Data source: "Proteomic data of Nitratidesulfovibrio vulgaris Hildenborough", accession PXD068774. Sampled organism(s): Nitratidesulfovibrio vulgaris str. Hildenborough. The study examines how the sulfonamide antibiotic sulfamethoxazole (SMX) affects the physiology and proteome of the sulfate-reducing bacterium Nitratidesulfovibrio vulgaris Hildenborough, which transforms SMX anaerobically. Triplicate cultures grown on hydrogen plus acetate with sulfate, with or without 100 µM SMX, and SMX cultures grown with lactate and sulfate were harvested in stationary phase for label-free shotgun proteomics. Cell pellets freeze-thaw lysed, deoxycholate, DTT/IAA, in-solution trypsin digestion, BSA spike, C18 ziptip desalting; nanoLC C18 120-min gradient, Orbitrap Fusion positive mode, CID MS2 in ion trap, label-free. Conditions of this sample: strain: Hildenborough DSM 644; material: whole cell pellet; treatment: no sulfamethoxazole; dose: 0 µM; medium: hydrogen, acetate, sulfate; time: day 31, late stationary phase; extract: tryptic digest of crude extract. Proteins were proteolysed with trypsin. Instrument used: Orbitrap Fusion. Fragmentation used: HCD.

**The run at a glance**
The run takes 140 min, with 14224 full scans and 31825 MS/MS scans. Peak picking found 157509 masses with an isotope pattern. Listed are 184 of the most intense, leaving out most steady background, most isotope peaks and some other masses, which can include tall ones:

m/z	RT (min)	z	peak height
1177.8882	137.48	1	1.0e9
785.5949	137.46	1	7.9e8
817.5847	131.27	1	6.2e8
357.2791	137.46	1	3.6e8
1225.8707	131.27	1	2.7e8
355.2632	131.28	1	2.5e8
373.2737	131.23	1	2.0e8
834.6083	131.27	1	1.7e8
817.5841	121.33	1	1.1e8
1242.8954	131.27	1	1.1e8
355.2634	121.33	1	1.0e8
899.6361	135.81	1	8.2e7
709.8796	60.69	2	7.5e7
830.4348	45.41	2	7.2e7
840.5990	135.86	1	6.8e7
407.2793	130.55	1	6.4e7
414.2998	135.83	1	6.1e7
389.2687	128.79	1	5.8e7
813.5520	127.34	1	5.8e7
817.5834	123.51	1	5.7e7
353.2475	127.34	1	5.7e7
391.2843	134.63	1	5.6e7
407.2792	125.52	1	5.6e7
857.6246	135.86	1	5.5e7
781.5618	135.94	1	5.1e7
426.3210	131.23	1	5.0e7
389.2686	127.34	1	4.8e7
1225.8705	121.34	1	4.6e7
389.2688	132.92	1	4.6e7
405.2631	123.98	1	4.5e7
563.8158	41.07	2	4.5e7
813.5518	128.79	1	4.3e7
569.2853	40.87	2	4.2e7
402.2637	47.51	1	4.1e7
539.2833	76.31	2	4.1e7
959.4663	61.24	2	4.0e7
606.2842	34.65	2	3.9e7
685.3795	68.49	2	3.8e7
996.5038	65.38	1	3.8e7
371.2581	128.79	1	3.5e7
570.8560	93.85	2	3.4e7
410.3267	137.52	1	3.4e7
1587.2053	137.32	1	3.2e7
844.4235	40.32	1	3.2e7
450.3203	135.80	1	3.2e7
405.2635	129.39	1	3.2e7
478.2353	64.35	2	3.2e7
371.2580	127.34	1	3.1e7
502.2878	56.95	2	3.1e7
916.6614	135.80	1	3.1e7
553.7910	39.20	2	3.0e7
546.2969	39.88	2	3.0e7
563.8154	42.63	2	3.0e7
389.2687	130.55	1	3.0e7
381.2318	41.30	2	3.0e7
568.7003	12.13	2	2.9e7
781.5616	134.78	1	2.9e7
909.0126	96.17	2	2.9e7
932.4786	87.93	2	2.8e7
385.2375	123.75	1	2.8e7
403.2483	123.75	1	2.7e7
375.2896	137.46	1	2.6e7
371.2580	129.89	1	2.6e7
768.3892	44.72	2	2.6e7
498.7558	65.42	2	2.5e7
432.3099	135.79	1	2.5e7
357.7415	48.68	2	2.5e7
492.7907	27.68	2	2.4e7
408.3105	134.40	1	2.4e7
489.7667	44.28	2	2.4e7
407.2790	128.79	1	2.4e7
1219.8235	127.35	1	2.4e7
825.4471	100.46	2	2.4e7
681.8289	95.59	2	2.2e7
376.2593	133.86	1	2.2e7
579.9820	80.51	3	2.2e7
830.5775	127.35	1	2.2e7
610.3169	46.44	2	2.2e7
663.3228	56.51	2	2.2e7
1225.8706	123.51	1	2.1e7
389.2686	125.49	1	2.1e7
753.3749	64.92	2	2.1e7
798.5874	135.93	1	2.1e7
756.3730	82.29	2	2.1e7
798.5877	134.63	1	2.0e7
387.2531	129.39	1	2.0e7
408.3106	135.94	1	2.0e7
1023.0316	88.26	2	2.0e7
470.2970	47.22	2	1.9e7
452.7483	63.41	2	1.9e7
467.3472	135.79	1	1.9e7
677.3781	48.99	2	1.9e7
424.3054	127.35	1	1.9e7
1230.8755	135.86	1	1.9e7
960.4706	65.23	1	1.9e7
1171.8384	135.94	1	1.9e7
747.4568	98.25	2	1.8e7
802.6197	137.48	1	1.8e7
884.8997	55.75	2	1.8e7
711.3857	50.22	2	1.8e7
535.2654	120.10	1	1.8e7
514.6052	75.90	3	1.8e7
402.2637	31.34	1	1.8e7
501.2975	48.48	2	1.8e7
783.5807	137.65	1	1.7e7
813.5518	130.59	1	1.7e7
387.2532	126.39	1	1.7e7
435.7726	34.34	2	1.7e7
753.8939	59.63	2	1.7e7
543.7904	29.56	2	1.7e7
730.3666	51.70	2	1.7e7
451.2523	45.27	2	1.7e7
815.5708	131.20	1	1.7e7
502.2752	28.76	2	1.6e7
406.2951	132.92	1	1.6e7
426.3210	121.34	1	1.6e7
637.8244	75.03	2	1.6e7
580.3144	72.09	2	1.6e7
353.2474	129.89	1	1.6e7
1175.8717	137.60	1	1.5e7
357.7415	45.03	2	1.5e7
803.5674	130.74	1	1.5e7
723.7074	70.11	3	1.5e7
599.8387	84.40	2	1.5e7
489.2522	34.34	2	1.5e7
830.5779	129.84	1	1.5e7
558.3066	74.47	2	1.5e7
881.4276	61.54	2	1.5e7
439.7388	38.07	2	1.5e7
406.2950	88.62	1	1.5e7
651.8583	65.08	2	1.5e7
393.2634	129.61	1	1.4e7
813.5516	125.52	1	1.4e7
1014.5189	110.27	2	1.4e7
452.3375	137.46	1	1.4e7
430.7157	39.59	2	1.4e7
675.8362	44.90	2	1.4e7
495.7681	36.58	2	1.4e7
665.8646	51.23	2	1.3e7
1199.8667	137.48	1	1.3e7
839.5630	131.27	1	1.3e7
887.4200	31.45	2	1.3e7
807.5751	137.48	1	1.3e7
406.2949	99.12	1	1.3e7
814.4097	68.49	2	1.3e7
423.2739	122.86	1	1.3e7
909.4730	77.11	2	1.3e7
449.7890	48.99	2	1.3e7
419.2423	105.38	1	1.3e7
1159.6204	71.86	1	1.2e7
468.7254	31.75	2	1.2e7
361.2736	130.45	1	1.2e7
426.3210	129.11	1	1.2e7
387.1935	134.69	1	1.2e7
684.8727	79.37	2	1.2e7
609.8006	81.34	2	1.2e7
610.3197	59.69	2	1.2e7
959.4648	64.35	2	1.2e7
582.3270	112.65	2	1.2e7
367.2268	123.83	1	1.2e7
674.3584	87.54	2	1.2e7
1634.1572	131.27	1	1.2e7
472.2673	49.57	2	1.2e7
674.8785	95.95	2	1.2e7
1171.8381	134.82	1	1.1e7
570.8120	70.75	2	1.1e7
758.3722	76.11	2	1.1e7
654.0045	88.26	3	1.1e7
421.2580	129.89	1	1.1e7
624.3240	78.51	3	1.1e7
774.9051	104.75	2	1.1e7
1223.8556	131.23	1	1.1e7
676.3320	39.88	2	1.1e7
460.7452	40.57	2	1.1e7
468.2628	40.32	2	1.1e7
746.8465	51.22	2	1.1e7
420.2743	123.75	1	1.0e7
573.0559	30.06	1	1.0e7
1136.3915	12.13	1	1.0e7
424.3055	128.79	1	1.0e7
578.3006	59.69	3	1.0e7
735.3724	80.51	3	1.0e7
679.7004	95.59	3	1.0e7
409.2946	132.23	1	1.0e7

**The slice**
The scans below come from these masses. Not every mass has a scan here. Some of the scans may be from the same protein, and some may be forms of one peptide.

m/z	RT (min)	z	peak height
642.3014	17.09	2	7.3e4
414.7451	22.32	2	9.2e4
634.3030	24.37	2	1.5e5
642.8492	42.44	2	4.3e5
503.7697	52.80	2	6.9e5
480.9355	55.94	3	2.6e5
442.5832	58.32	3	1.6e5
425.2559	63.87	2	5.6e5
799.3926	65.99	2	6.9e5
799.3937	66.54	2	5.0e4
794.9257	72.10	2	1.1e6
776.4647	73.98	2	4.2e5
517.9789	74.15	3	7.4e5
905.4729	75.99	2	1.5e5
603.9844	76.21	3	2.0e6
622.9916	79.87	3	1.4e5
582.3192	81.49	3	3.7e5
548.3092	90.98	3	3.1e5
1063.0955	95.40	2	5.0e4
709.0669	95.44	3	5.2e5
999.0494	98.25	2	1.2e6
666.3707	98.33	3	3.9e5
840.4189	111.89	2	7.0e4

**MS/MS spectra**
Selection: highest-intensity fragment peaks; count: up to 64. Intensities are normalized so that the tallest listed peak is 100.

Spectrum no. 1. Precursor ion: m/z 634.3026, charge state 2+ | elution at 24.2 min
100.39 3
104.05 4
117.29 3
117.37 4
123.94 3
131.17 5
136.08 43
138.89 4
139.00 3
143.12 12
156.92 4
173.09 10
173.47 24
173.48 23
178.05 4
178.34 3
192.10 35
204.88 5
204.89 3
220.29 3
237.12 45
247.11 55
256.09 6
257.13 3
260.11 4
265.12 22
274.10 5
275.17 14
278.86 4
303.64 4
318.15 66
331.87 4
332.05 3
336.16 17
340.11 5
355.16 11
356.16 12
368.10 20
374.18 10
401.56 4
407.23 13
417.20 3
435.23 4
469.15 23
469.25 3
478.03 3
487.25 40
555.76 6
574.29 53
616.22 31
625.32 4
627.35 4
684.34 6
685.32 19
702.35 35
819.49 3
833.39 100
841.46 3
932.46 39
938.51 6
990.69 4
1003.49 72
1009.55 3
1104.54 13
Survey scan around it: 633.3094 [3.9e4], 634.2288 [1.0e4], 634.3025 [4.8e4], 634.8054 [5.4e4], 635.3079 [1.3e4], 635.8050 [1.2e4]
Labelled peaks: 104.05 is imm M; 136.08 is imm Y; 173.09 is int TA; 237.12 is a(2)+; 247.11 is b(2)-H2O+; 260.11 is int MQ; 265.12 is b(2)+; 275.17 is y(3)+; 318.15 is b(3)-H2O+; 336.16 is b(3)+; 407.23 is a(4)+; 417.20 is y(8)++; 435.23 is b(4)+; 487.25 is y(5)+; 574.29 is y(6)+; 684.34 is y(7)-H2O+; 685.32 is y(7)-NH3+; 702.35 is y(7)+; 833.39 is y(8)+; 932.46 is y(9)+; 1003.49 is y(10)+; 1104.54 is y(11)+
Peptide: YTAVMQSPDGAK (prob. 99%)
Protein: Lipoprotein, putative (DVU_3352, Q725S2)

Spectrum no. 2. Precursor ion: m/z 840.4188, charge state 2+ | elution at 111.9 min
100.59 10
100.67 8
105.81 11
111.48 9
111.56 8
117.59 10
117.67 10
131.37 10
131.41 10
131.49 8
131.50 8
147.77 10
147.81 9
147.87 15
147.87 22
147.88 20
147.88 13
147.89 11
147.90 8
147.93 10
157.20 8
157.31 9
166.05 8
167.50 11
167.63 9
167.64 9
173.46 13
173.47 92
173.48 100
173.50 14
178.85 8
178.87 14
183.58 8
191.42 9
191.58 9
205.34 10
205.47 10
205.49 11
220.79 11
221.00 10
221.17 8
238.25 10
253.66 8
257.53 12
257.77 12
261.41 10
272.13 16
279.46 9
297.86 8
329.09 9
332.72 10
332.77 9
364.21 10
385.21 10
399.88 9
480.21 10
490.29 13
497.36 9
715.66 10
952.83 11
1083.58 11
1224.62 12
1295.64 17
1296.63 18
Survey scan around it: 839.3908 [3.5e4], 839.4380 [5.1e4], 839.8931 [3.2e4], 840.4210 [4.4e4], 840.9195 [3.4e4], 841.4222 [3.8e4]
Labelled peaks: 272.13 is b(3)+; 385.21 is b(4)+; 490.29 is y(4)+; 1224.62 is y(10)+; 1295.64 is y(11)+; 1296.63 is y(11)+ 13C
Peptide: DGVIADFEITEAMLR (prob. 90%)
Protein: Cell shape-determining protein MreB (mreB-1, Q72DZ0)

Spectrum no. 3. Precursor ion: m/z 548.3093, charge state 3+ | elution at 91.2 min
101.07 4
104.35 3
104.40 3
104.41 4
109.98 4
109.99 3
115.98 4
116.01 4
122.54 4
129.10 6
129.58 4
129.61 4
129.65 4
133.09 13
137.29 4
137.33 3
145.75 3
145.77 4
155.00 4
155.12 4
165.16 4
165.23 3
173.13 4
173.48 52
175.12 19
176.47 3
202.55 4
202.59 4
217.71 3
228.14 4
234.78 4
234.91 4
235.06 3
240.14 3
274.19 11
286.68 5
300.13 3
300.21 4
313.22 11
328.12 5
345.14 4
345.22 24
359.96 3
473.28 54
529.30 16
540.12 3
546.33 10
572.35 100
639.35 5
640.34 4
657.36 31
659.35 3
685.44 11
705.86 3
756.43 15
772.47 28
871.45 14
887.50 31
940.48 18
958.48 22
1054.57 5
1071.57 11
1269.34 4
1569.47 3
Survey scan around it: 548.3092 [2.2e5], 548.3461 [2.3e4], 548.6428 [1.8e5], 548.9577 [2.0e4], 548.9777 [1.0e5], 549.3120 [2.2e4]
Labelled peaks: 101.07 is imm Q; 175.12 is y(1)+; 228.14 is int QV; 274.19 is y(2)+; 286.68 is y(5)++; 313.22 is b(3)+; 345.14 is int SEQ; 345.22 is y(3)+; 473.28 is y(4)+; 529.30 is b(5)+; 572.35 is y(5)+; 639.35 is b(6)-H2O+; 640.34 is b(6)-NH3+; 657.36 is b(6)+; 685.44 is y(6)+; 756.43 is b(7)+; 772.47 is y(7)+; 871.45 is b(8)+; 887.50 is y(8)+; 940.48 is b(9)-H2O+; 958.48 is b(9)+; 1071.57 is b(10)+
Peptide: KAISEQVDSIVQAVR (prob. 99%)
Protein: Cell shape-determining protein MreB (mreB-1, Q72DZ0)

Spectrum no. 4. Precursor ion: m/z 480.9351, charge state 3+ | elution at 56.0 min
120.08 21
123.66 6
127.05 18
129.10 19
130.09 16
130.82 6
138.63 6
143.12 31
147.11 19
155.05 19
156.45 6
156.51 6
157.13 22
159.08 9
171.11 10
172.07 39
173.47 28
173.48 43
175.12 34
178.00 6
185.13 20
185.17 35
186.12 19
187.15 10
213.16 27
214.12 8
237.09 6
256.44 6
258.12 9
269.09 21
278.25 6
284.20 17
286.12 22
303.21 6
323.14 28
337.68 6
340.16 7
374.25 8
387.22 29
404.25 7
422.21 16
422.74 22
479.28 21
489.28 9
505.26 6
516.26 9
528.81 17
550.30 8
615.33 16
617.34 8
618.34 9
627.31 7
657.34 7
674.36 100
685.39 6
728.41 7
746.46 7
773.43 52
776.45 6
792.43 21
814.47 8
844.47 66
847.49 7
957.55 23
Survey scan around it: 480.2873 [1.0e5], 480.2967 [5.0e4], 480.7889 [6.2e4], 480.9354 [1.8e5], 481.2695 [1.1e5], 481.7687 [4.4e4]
Labelled peaks: 143.12 is int AV-CO; 155.05 is b(2)-NH3+; 157.13 is int LA-CO; 171.11 is int AV; 172.07 is b(2)+; 175.12 is y(1)+; 185.13 is int LA; 185.17 is int VL-CO; 186.12 is int NV-CO; 213.16 is int VL; 214.12 is int NV; 258.12 is a(3)+; 269.09 is b(3)-NH3+; 284.20 is int VLA; 286.12 is b(3)+; 303.21 is y(2)+; 337.68 is y(6)++; 374.25 is y(3)+; 387.22 is y(7)++; 422.74 is y(8)++; 479.28 is y(9)++; 489.28 is y(4)+; 528.81 is y(10)++; 617.34 is y(5)+; 657.34 is y(6)-NH3+; 674.36 is y(6)+; 773.43 is y(7)+; 844.47 is y(8)+; 957.55 is y(9)+
Peptide: GNNVVLAVGQDAKR (prob. 99%)
Protein: Cell shape-determining protein MreB (mreB-1, Q72DZ0)

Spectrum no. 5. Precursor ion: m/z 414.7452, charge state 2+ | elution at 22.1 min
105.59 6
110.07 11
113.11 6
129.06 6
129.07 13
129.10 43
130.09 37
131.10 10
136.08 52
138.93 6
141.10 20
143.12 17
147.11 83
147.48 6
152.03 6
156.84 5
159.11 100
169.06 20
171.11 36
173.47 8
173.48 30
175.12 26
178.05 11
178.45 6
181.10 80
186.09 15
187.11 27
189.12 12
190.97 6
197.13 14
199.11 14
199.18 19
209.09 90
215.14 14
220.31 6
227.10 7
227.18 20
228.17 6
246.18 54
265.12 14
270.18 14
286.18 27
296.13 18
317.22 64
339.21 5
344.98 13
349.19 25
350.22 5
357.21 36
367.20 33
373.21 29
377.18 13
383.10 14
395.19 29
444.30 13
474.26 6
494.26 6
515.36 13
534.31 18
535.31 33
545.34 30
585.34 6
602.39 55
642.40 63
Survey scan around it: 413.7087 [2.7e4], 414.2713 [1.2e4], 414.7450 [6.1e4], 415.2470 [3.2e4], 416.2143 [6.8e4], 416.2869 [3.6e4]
Labelled peaks: 129.10 is y(1)-H2O+; 130.09 is y(1)-NH3+; 147.11 is y(1)+; 199.11 is a(2)+; 209.09 is b(2)-H2O+; 227.10 is b(2)+; 228.17 is y(2)-H2O+; 246.18 is y(2)+; 270.18 is int VVA; 286.18 is int SVV; 296.13 is b(3)-H2O+; 317.22 is y(3)+; 350.22 is y(7)++; 357.21 is int SVVA; 395.19 is b(4)-H2O+; 494.26 is b(5)-H2O+; 515.36 is y(5)+; 602.39 is y(6)+
Peptide: EPSVVAVK (prob. 99%)
Protein: Cell shape-determining protein MreB (mreB-1, Q72DZ0)

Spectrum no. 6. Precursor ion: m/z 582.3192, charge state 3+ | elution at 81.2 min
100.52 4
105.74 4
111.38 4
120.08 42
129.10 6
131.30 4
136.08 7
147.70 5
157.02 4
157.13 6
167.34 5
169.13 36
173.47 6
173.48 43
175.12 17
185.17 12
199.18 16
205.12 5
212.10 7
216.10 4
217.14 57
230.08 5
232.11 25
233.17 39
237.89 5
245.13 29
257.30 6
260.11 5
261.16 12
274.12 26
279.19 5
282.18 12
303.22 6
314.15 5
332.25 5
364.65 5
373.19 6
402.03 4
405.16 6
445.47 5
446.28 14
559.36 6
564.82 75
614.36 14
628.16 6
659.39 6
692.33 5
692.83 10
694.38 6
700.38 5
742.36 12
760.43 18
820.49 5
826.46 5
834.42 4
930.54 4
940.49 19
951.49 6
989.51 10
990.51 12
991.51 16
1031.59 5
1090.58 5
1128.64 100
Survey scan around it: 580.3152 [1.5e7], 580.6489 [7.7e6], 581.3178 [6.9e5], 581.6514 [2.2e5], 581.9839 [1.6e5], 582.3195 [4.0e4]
Labelled peaks: 175.12 is y(1)+; 217.14 is a(2)+; 245.13 is b(2)+; 303.22 is y(2)+; 373.19 is int IC[Carbamidomethyl]V; 405.16 is int MIC[Carbamidomethyl]; 564.82 is y(10)++; 614.36 is y(11)++; 659.39 is y(5)+; 694.38 is y(12)++; 760.43 is y(6)+; 930.54 is y(8)+; 1031.59 is y(9)+; 1128.64 is y(10)+
Peptide: IMIC[Carbamidomethyl]VPTGITQVEKR (prob. 99%)
Protein: Cell shape-determining protein MreB (mreB-1, Q72DZ0)

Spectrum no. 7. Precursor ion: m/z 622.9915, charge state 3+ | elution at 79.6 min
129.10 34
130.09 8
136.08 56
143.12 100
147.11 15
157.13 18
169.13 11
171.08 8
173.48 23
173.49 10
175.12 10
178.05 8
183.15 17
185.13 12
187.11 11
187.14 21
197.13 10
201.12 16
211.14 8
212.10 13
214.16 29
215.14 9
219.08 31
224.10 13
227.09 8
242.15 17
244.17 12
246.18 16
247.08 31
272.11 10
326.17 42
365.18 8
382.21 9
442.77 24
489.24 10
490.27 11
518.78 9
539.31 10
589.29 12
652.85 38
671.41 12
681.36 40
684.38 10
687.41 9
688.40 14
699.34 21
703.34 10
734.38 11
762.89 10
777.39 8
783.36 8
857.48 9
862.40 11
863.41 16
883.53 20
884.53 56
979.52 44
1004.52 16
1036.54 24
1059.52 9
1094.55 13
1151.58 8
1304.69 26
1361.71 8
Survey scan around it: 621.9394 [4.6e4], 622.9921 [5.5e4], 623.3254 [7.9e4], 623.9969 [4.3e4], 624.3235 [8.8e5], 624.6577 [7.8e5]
Labelled peaks: 129.10 is y(1)-H2O+; 130.09 is y(1)-NH3+; 136.08 is imm Y; 143.12 is a(1)+; 147.11 is y(1)+; 214.16 is a(2)+; 242.15 is b(2)+; 246.18 is y(2)+; 326.17 is int PLD; 382.21 is b(4)-H2O+; 489.24 is int YPLD; 490.27 is y(8)++; 652.85 is y(11)++; 734.38 is y(12)++; 979.52 is y(8)+; 1094.55 is y(9)+; 1304.69 is y(11)+
Peptide: [Carbamidomethyl]-IASAYPLDPEHQLEVK (prob. 35%)
Protein: Cell shape-determining protein MreB (mreB-1, Q72DZ0), if the peptide is right

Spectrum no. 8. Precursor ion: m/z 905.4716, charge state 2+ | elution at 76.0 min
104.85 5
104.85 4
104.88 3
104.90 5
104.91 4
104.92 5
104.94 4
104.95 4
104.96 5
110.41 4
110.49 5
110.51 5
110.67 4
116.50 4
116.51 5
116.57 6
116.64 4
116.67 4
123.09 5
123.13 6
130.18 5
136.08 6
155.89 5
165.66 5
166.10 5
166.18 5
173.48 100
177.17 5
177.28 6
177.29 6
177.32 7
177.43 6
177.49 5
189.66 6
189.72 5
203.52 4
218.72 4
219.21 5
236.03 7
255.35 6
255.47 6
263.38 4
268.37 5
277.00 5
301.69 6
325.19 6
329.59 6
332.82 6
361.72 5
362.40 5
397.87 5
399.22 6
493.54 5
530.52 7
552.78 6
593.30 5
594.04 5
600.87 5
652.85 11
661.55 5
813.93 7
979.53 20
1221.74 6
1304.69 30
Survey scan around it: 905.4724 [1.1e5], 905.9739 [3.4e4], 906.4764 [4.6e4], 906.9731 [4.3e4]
Labelled peaks: 136.08 is imm Y; 325.19 is b(4)-H2O+; 652.85 is y(11)++; 979.53 is y(8)+; 1304.69 is y(11)+
Peptide: IASAYPLDPEHQLEVK (prob. 60%)
Protein: Cell shape-determining protein MreB (mreB-1, Q72DZ0), if the peptide is right

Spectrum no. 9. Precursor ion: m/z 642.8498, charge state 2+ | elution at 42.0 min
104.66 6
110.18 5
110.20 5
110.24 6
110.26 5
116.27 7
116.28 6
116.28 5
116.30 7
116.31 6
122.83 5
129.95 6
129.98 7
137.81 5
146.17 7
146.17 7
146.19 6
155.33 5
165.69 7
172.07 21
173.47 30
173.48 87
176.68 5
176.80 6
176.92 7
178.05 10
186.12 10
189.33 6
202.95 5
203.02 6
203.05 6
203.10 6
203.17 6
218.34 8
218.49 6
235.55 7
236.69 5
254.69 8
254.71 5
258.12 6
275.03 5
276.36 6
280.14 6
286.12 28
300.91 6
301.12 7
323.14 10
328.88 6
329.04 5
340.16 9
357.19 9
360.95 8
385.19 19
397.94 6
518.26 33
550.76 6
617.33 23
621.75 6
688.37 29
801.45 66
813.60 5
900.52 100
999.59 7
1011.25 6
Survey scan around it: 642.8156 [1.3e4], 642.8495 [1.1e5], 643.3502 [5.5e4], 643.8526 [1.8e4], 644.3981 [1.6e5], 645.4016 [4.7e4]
Relative to scan 4, the neutral mass is about 156.10 Da lighter. Shared peaks include scan 4's b(2)+ and b(3)+. Shifted by that mass: that scan's y(6)+ to 518.26 (y(5)+ here), y(7)+ to 617.33 (y(6)+ here), y(8)+ to 688.37 (y(7)+ here), y(9)+ to 801.45 (y(8)+ here).
Labelled peaks: 172.07 is b(2)+; 258.12 is a(3)+; 286.12 is b(3)+; 301.12 is int GQD; 357.19 is a(4)+; 385.19 is b(4)+; 518.26 is y(5)+; 617.33 is y(6)+; 688.37 is y(7)+; 801.45 is y(8)+; 900.52 is y(9)+; 999.59 is y(10)+
Peptide: GNNVVLAVGQDAK (prob. 99%)
Protein: Cell shape-determining protein MreB (mreB-1, Q72DZ0)

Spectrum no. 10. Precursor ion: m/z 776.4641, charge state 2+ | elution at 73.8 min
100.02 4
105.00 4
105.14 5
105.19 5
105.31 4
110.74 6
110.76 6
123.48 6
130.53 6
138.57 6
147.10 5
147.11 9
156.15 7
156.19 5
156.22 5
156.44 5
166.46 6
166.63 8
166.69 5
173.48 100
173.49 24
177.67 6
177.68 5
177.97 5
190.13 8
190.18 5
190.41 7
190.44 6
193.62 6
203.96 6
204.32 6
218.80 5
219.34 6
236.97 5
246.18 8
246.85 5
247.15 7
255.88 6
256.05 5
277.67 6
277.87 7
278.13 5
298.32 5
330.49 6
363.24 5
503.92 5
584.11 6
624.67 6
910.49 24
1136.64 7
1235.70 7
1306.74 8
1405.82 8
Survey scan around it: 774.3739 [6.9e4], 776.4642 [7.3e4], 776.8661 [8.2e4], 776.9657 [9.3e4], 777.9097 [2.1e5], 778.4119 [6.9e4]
Labelled peaks: 147.11 is y(1)+; 246.18 is y(2)+; 1136.64 is b(11)+; 1235.70 is b(12)+; 1306.74 is b(13)+; 1405.82 is b(14)+
Peptide: GQGIVLREPSVVAVK (prob. 90%)
Protein: Cell shape-determining protein MreB (mreB-1, Q72DZ0)

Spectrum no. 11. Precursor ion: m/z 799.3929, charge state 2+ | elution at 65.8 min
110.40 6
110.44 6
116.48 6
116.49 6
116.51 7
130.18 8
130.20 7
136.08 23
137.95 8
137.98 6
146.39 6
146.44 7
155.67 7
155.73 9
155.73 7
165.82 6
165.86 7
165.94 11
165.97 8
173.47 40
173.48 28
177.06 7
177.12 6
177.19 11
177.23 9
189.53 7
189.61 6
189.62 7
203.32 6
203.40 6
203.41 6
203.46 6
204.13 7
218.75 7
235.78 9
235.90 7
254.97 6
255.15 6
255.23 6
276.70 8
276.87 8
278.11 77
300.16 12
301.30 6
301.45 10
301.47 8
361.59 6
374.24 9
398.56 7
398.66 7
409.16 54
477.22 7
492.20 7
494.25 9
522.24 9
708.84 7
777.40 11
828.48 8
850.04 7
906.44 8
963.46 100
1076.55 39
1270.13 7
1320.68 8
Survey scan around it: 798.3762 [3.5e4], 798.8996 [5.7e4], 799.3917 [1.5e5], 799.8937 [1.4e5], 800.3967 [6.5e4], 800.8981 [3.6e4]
Labelled peaks: 136.08 is imm Y; 278.11 is b(2)+; 300.16 is int IGE; 409.16 is b(3)+; 494.25 is a(4)+; 522.24 is b(4)+; 777.40 is y(7)+; 906.44 is y(8)+; 963.46 is y(9)+; 1076.55 is y(10)+; 1320.68 is y(12)+
Peptide: YNMLIGESTAEEIK (prob. 90%)
Protein: Cell shape-determining protein MreB (mreB-1, Q72DZ0)

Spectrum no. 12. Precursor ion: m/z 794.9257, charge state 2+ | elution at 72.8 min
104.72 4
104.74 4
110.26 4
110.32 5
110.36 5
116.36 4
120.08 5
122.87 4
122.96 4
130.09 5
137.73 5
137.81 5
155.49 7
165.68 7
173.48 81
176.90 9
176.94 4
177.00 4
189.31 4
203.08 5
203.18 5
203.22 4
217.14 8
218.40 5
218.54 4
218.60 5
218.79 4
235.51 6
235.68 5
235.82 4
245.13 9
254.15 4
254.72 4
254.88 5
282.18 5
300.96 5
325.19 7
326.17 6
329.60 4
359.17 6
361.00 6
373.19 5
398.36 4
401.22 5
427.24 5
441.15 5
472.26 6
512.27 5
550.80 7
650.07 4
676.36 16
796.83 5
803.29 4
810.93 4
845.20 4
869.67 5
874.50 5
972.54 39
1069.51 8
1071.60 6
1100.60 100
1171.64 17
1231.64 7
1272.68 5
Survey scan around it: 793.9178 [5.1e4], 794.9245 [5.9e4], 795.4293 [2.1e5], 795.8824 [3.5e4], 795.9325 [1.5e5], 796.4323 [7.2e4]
Labelled peaks: 217.14 is a(2)+; 245.13 is b(2)+; 972.54 is y(9)+; 1071.60 is y(10)+; 1231.64 is y(11)+
Peptide: IMIC[Carbamidomethyl]VPTGITQVEK (prob. 90%)
Protein: Cell shape-determining protein MreB (mreB-1, Q72DZ0)
Apparently also in the isolation window: FGLTAPEVVSSVAGQK [z=2] - 676.36 is y(7)+; 874.50 is y(9)+; 1100.60 is y(11)+; 1171.64 is y(12)+; 1272.68 is y(13)+

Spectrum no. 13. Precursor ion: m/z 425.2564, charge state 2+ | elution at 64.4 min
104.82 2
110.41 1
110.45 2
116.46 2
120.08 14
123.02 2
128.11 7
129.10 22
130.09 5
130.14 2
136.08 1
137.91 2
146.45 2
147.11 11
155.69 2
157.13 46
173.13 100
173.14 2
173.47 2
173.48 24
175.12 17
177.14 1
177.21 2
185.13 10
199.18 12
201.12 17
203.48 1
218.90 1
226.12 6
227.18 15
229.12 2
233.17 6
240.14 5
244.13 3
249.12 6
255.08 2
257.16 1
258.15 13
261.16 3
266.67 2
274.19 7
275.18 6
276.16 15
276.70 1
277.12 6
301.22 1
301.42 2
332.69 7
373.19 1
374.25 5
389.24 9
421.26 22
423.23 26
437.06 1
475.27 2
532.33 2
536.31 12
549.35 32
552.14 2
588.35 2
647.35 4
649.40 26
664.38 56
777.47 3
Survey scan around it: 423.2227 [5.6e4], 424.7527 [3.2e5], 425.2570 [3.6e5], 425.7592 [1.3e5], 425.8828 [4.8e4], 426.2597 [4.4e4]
Labelled peaks: 120.08 is imm F; 129.10 is y(1)-H2O+; 130.09 is y(1)-NH3+; 147.11 is y(1)+; 173.13 is a(2)+; 201.12 is b(2)+; 258.15 is y(2)-H2O+; 276.16 is y(2)+; 374.25 is int LLF; 423.23 is y(3)+; 536.31 is y(4)+; 649.40 is y(5)+
Peptide: SILLFEK (prob. 95%)
Protein: Lipoprotein, putative (DVU_3352, Q725S2)
Apparently also in the isolation window: ALDKFVR [z=2] - 175.12 is y(1)+; 185.13 is b(2)+; 274.19 is y(2)+; 421.26 is y(3)+; 549.35 is y(4)+; 664.38 is y(5)+; 777.47 is y(6)+

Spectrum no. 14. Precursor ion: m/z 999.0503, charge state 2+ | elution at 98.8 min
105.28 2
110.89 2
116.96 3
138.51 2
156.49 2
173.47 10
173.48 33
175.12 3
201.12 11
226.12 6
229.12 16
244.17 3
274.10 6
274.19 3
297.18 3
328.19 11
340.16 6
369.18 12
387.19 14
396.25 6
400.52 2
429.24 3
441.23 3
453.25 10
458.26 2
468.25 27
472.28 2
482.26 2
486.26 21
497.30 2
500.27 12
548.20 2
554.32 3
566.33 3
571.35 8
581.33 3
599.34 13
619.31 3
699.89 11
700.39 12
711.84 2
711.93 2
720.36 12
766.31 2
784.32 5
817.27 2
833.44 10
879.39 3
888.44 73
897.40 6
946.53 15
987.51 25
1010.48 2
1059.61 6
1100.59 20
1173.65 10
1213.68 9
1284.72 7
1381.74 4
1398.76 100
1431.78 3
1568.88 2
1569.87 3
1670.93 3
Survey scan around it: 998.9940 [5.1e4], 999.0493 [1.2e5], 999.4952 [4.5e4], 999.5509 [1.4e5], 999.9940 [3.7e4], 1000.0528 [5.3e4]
Labelled peaks: 175.12 is y(1)+; 201.12 is a(2)+; 226.12 is int PQ; 229.12 is b(2)+; 274.19 is y(2)+; 328.19 is b(3)+; 340.16 is int PQN; 429.24 is b(4)+; 453.25 is int IPQN; 458.26 is a(5)+; 468.25 is b(5)-H2O+; 486.26 is b(5)+; 566.33 is int PQNII; 571.35 is a(6)+; 581.33 is b(6)-H2O+; 599.34 is b(6)+; 619.31 is y(5)+; 699.89 is y(12)++; 700.39 is y(12)++ 13C; 720.36 is y(6)+; 833.44 is y(7)+; 946.53 is y(8)+; 1059.61 is y(9)+; 1173.65 is y(10)+; 1381.74 is y(12)-NH3+; 1398.76 is y(12)+; 1568.88 is y(14)+; 1569.87 is y(14)+ 13C
Peptide: DLVTGIPQNIIITSEEVR (prob. 99%)
Protein: Cell shape-determining protein MreB (mreB-1, Q72DZ0)

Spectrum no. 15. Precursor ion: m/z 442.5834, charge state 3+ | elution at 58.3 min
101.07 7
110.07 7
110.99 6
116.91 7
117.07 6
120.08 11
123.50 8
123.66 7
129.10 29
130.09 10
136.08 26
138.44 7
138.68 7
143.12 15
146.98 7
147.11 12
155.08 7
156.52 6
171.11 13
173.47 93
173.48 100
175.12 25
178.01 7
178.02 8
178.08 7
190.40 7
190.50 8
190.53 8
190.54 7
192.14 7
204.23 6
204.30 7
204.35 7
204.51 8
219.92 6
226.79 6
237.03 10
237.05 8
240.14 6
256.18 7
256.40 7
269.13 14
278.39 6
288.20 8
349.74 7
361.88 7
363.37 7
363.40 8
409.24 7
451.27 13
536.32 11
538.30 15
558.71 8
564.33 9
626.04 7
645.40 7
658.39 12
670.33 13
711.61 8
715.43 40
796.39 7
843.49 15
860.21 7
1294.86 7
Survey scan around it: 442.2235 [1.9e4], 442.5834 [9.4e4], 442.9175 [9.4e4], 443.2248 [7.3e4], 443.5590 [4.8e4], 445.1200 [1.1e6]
Labelled peaks: 101.07 is imm Q; 129.10 is y(1)-H2O+; 130.09 is y(1)-NH3+; 147.11 is y(1)+; 171.11 is a(2)+; 564.33 is y(10)++; 715.43 is y(6)+; 843.49 is y(7)+
Peptide: TPGNIQAIRPMK (prob. 90%)
Protein: Cell shape-determining protein MreB (mreB-1, Q72DZ0)

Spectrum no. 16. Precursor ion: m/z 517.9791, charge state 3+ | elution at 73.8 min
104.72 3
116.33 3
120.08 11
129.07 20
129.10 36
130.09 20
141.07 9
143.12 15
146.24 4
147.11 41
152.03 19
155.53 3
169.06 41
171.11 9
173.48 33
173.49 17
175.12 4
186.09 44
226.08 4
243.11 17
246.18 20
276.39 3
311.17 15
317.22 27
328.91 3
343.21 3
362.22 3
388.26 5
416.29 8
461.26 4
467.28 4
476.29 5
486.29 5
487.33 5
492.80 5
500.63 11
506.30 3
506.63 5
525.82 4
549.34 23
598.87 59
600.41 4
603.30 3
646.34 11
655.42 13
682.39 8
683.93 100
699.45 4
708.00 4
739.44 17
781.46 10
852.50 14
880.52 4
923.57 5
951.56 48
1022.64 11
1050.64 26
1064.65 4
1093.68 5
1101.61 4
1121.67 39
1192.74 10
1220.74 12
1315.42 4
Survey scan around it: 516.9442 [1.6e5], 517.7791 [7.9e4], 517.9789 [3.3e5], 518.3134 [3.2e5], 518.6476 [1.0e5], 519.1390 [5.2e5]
Against scan 5, the neutral mass is about 723.44 Da heavier. The peaks in common include scan 5's y(1)+, y(2)+ and y(3)+.
Labelled peaks: 129.10 is y(1)-H2O+; 130.09 is y(1)-NH3+; 143.12 is int GI-CO; 147.11 is y(1)+; 169.06 is b(2)-NH3+; 171.11 is int GI; 186.09 is b(2)+; 226.08 is b(3)-NH3+; 243.11 is b(3)+; 246.18 is y(2)+; 317.22 is y(3)+; 416.29 is y(4)+; 492.80 is y(9)++; 549.34 is y(10)++; 598.87 is y(11)++; 655.42 is y(12)++; 683.93 is y(13)++; 699.45 is y(7)+; 739.44 is y(14)-NH3++
Peptide: GQGIVLREPSVVAVK (prob. 99%)
Protein: Cell shape-determining protein MreB (mreB-1, Q72DZ0)

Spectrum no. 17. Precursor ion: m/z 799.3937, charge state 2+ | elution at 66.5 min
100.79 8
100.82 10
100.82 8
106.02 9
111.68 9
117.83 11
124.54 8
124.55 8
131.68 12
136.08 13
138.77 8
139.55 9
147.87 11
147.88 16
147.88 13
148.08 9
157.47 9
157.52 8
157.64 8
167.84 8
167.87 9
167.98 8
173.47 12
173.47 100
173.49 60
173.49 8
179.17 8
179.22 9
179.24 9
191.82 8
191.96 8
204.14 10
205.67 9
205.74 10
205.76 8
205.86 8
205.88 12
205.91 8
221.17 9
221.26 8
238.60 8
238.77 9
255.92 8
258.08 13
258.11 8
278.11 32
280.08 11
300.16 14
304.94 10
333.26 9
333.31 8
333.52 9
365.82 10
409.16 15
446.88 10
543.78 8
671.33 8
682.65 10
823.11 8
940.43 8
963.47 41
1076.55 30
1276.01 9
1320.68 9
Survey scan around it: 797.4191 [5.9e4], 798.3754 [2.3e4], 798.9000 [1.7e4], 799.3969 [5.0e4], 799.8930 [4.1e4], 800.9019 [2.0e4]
The same precursor as scan 11. Recurring here: scan 11's b(2)+, b(3)+, y(9)+, y(10)+ and y(12)+.
Labelled peaks: 136.08 is imm Y; 278.11 is b(2)+; 409.16 is b(3)+; 963.47 is y(9)+; 1076.55 is y(10)+; 1320.68 is y(12)+
Peptide: YNMLIGESTAEEIK (prob. 90%)
Protein: Cell shape-determining protein MreB (mreB-1, Q72DZ0)

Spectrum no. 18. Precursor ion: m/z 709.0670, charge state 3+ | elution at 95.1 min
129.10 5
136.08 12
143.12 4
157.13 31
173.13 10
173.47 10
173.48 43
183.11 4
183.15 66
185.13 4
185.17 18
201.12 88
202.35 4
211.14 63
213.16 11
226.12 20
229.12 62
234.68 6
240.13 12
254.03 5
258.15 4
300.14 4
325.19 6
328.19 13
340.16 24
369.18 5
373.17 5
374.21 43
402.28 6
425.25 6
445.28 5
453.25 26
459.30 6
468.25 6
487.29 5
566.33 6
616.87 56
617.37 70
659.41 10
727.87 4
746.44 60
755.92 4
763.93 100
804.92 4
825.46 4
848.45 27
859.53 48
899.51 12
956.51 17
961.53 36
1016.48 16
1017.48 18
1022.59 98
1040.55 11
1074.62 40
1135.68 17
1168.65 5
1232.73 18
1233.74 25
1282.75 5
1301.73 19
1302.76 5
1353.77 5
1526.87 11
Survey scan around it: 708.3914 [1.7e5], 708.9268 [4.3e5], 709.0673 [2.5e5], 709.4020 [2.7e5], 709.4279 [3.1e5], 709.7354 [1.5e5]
Relative to scan 14, this peptide measures about 128.09 Da heavier. Recurring here: that scan's b(2)+ and b(3)+. Moved by the same mass: that scan's y(2)+ to 402.28 (y(3)+ here), y(6)+ to 848.45 (y(7)+ here), y(7)+ to 961.53 (y(8)+ here), y(8)+ to 1074.62 (y(9)+ here), y(10)+ to 1301.73 (y(11)+ here).
Labelled peaks: 129.10 is y(1)-H2O+; 201.12 is a(2)+; 229.12 is b(2)+; 240.13 is int VTG-H2O; 258.15 is int VTG; 328.19 is b(3)+; 340.16 is int PQN; 374.21 is y(6)++; 402.28 is y(3)+; 453.25 is int IPQN; 468.25 is b(5)-H2O+; 566.33 is int PQNII; 763.93 is y(13)++; 848.45 is y(7)+; 899.51 is y(16)++; 961.53 is y(8)+; 1074.62 is y(9)+; 1301.73 is y(11)+; 1526.87 is y(13)+
Peptide: DLVTGIPQNIIITSEEVRK (prob. 99%)
Protein: Cell shape-determining protein MreB (mreB-1, Q72DZ0)

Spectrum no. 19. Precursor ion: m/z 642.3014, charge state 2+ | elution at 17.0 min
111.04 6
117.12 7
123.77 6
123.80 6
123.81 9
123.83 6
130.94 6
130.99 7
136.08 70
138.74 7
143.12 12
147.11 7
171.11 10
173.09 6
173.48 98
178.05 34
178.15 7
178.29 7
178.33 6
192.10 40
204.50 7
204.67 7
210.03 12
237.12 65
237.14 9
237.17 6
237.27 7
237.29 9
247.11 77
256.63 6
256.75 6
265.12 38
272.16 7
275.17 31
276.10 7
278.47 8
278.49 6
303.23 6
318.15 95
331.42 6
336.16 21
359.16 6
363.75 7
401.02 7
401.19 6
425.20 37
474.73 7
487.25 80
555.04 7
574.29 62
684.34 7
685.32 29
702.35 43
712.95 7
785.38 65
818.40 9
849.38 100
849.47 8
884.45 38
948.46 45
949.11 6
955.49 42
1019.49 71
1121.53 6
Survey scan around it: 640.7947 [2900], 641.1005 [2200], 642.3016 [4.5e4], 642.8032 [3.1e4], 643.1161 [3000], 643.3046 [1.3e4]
Against scan 1, the neutral mass is about 16.00 Da heavier. Recurring here: scan 1's b(2)+, b(3)+, y(3)+, y(5)+, y(6)+ and y(7)+. Shifted by that mass, divided by the ion's charge: that scan's y(8)+ to 849.38, y(8)++ to 425.20, y(9)+ to 948.46, y(10)+ to 1019.49.
Labelled peaks: 136.08 is imm Y; 143.12 is int AV-CO; 147.11 is y(1)+; 171.11 is int AV; 173.09 is int TA; 237.12 is a(2)+; 247.11 is b(2)-H2O+; 265.12 is b(2)+; 272.16 is int TAV; 275.17 is y(3)+; 276.10 is int M[Oxidation]Q; 318.15 is b(3)-H2O+; 336.16 is b(3)+; 425.20 is y(8)++; 474.73 is y(9)++; 487.25 is y(5)+; 574.29 is y(6)+; 684.34 is y(7)-H2O+; 685.32 is y(7)-NH3+; 702.35 is y(7)+; 785.38 is y(8)-CH4SO+; 849.38 is y(8)+; 884.45 is y(9)-CH4SO+; 948.46 is y(9)+; 955.49 is y(10)-CH4SO+; 1019.49 is y(10)+
Peptide: YTAVM[Oxidation]QSPDGAK (prob. 99%)
Protein: Lipoprotein, putative (DVU_3352, Q725S2)

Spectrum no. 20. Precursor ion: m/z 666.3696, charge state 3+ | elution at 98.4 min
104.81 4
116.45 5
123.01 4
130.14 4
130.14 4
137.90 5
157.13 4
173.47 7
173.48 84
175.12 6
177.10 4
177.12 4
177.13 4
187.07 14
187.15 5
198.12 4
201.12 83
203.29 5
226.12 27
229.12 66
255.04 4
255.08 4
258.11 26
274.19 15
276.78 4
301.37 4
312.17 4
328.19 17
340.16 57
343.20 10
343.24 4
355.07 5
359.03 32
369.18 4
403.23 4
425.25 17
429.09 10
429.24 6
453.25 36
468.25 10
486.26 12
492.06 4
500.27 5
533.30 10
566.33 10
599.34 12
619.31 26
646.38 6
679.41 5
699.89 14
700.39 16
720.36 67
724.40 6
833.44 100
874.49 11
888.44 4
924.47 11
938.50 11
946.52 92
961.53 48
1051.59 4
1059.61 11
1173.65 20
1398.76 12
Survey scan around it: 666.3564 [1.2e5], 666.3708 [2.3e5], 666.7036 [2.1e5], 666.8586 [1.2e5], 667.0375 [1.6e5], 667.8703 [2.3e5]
Same neutral mass as scan 14, at another charge and at about the same time. Shared peaks include scan 14's y(5)+, y(6)+, y(7)+, y(8)+, y(9)+, y(10)+, y(12)+ and y(12)++.
Labelled peaks: 175.12 is y(1)+; 198.12 is int PQ-CO; 201.12 is a(2)+; 226.12 is int PQ; 229.12 is b(2)+; 274.19 is y(2)+; 328.19 is b(3)+; 340.16 is int PQN; 403.23 is y(3)+; 429.24 is b(4)+; 453.25 is int IPQN; 468.25 is b(5)-H2O+; 486.26 is b(5)+; 566.33 is int PQNII; 599.34 is b(6)+; 619.31 is y(5)+; 679.41 is int PQNIII; 699.89 is y(12)++; 700.39 is y(12)++ 13C; 720.36 is y(6)+; 833.44 is y(7)+; 938.50 is b(9)+; 946.52 is y(8)+; 1051.59 is b(10)+; 1059.61 is y(9)+; 1173.65 is y(10)+; 1398.76 is y(12)+
Peptide: DLVTGIPQNIIITSEEVR (prob. 99%)
Protein: Cell shape-determining protein MreB (mreB-1, Q72DZ0)
Apparently also in the isolation window: ADAISDLLAEVSK [z=2] - 187.07 is b(2)+; 258.11 is b(3)+; 533.30 is y(5)+; 646.38 is y(6)+; 874.49 is y(8)+; 961.53 is y(9)+

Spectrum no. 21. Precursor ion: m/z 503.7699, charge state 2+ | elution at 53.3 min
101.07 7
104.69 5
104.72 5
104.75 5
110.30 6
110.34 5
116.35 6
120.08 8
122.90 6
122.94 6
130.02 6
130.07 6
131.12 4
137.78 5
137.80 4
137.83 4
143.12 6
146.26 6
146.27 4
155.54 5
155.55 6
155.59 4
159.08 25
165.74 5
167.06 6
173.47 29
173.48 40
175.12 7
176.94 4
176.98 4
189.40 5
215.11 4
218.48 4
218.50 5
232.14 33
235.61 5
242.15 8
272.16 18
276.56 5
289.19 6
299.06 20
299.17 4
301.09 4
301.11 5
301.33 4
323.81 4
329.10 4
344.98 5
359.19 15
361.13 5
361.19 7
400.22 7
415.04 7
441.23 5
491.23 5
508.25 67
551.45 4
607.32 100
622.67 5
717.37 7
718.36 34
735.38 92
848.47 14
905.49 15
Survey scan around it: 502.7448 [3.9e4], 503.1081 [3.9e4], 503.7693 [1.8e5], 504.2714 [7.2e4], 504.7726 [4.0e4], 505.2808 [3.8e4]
Labelled peaks: 101.07 is imm Q; 120.08 is imm F; 159.08 is b(2)+; 175.12 is y(1)+; 215.11 is y(2)-NH3+; 232.14 is y(2)+; 242.15 is int LQ; 272.16 is b(3)+; 299.17 is int GLQ; 359.19 is y(6)-H2O++; 361.19 is y(3)+; 400.22 is b(4)+; 491.23 is y(4)-NH3+; 508.25 is y(4)+; 607.32 is y(5)+; 717.37 is y(6)-H2O+; 718.36 is y(6)-NH3+; 735.38 is y(6)+; 848.47 is y(7)+; 905.49 is y(8)+
Peptide: TGLQVFEGR (prob. 99%)
Protein: Lipoprotein, putative (DVU_3352, Q725S2)

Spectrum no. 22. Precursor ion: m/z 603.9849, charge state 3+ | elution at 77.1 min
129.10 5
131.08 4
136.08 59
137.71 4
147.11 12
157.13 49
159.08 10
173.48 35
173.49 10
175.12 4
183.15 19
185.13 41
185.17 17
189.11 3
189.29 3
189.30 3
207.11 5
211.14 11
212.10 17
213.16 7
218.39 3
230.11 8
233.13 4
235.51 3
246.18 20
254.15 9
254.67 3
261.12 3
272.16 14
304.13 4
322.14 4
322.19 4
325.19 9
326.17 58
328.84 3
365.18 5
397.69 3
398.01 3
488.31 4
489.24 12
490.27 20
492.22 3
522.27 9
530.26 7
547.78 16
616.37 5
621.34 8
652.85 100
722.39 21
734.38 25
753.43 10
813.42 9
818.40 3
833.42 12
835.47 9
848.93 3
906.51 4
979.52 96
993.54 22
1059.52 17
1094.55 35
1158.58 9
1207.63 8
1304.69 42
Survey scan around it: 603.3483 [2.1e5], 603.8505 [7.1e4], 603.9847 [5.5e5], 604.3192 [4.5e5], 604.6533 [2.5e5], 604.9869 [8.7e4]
Labelled peaks: 129.10 is y(1)-H2O+; 131.08 is int AS-CO; 136.08 is imm Y; 147.11 is y(1)+; 157.13 is a(2)+; 159.08 is int AS; 183.15 is int PL-CO; 185.13 is b(2)+; 211.14 is int PL; 212.10 is int ASA-H2O; 230.11 is int ASA; 233.13 is int YP-CO; 246.18 is y(2)+; 254.15 is b(3)-H2O+; 261.12 is int YP; 272.16 is b(3)+; 304.13 is int SAY-H2O; 322.14 is int SAY; 325.19 is b(4)-H2O+; 326.17 is int PLD; 488.31 is y(4)+; 489.24 is int YPLD; 490.27 is y(8)++; 492.22 is int PEHQ; 547.78 is y(9)++; 616.37 is y(5)+; 652.85 is y(11)++; 734.38 is y(12)++; 753.43 is y(6)+; 813.42 is y(14)++; 848.93 is y(15)++; 979.52 is y(8)+; 1094.55 is y(9)+; 1207.63 is y(10)+; 1304.69 is y(11)+
Peptide: IASAYPLDPEHQLEVK (prob. 99%)
Protein: Cell shape-determining protein MreB (mreB-1, Q72DZ0)

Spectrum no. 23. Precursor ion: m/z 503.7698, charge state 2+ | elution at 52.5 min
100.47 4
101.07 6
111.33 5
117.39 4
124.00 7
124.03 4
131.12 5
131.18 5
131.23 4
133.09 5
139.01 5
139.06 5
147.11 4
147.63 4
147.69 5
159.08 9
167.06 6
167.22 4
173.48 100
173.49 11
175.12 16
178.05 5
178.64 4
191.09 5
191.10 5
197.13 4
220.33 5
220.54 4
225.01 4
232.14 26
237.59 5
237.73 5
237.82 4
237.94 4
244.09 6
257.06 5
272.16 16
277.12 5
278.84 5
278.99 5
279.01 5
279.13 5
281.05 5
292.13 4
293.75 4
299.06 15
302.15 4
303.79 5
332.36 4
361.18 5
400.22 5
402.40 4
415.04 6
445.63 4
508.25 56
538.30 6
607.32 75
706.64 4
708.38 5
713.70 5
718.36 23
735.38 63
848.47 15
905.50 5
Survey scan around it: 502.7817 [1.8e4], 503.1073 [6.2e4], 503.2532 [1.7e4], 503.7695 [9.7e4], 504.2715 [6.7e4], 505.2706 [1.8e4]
The same precursor as scan 21. Shared peaks include that scan's b(4)+, y(1)+, y(2)+, y(3)+, y(4)+, y(5)+, y(6)+ and y(7)+.
Labelled peaks: 101.07 is imm Q; 159.08 is b(2)+; 175.12 is y(1)+; 232.14 is y(2)+; 272.16 is b(3)+; 277.12 is int FE; 361.18 is y(3)+; 400.22 is b(4)+; 508.25 is y(4)+; 607.32 is y(5)+; 718.36 is y(6)-NH3+; 735.38 is y(6)+; 848.47 is y(7)+
Peptide: TGLQVFEGR (prob. 99%)
Protein: Lipoprotein, putative (DVU_3352, Q725S2)

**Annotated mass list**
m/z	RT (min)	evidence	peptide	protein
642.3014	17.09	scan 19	YTAVM[Oxidation]QSPDGAK	Lipoprotein, putative (Q725S2)
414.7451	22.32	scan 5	EPSVVAVK	mreB-1
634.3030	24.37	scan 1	YTAVMQSPDGAK	Lipoprotein, putative (Q725S2)
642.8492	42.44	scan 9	GNNVVLAVGQDAK	mreB-1
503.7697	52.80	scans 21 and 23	TGLQVFEGR	Lipoprotein, putative (Q725S2)
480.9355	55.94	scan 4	GNNVVLAVGQDAKR	mreB-1
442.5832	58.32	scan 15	TPGNIQAIRPMK	mreB-1
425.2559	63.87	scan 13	SILLFEK	Lipoprotein, putative (Q725S2)
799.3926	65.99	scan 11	YNMLIGESTAEEIK	mreB-1
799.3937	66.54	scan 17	YNMLIGESTAEEIK	mreB-1
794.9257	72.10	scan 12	IMIC[Carbamidomethyl]VPTGITQVEK	mreB-1
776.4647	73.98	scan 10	GQGIVLREPSVVAVK	mreB-1
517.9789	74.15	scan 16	GQGIVLREPSVVAVK	mreB-1
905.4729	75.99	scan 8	IASAYPLDPEHQLEVK (uncertain)	mreB-1, if the peptide is right
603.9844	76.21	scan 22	IASAYPLDPEHQLEVK	mreB-1
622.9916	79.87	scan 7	[Carbamidomethyl]-IASAYPLDPEHQLEVK (only a guess)	mreB-1, if the peptide is right
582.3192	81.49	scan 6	IMIC[Carbamidomethyl]VPTGITQVEKR	mreB-1
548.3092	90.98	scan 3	KAISEQVDSIVQAVR	mreB-1
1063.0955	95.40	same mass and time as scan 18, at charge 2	DLVTGIPQNIIITSEEVRK	mreB-1
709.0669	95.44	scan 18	DLVTGIPQNIIITSEEVRK	mreB-1
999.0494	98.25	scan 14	DLVTGIPQNIIITSEEVR	mreB-1
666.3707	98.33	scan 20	DLVTGIPQNIIITSEEVR	mreB-1
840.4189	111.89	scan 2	DGVIADFEITEAMLR	mreB-1

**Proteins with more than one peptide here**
- Scans 1, 13, 19, 21 and 23: 3 peptides of Lipoprotein, putative (DVU_3352, Q725S2). These scans cover residues 62-82 and 112-118 of its 189 residues.
- Scans 2, 3, 4, 5, 6, 9, 10, 11, 12, 14, 15, 16, 17, 18, 20 and 22: 13 peptides of Cell shape-determining protein MreB (mreB-1, Q72DZ0). These scans cover residues 31-45, 50-63, 68-94, 111-125, 207-220, 223-238 and 241-273 of its 346 residues. Scans 7 and 8 may belong here too.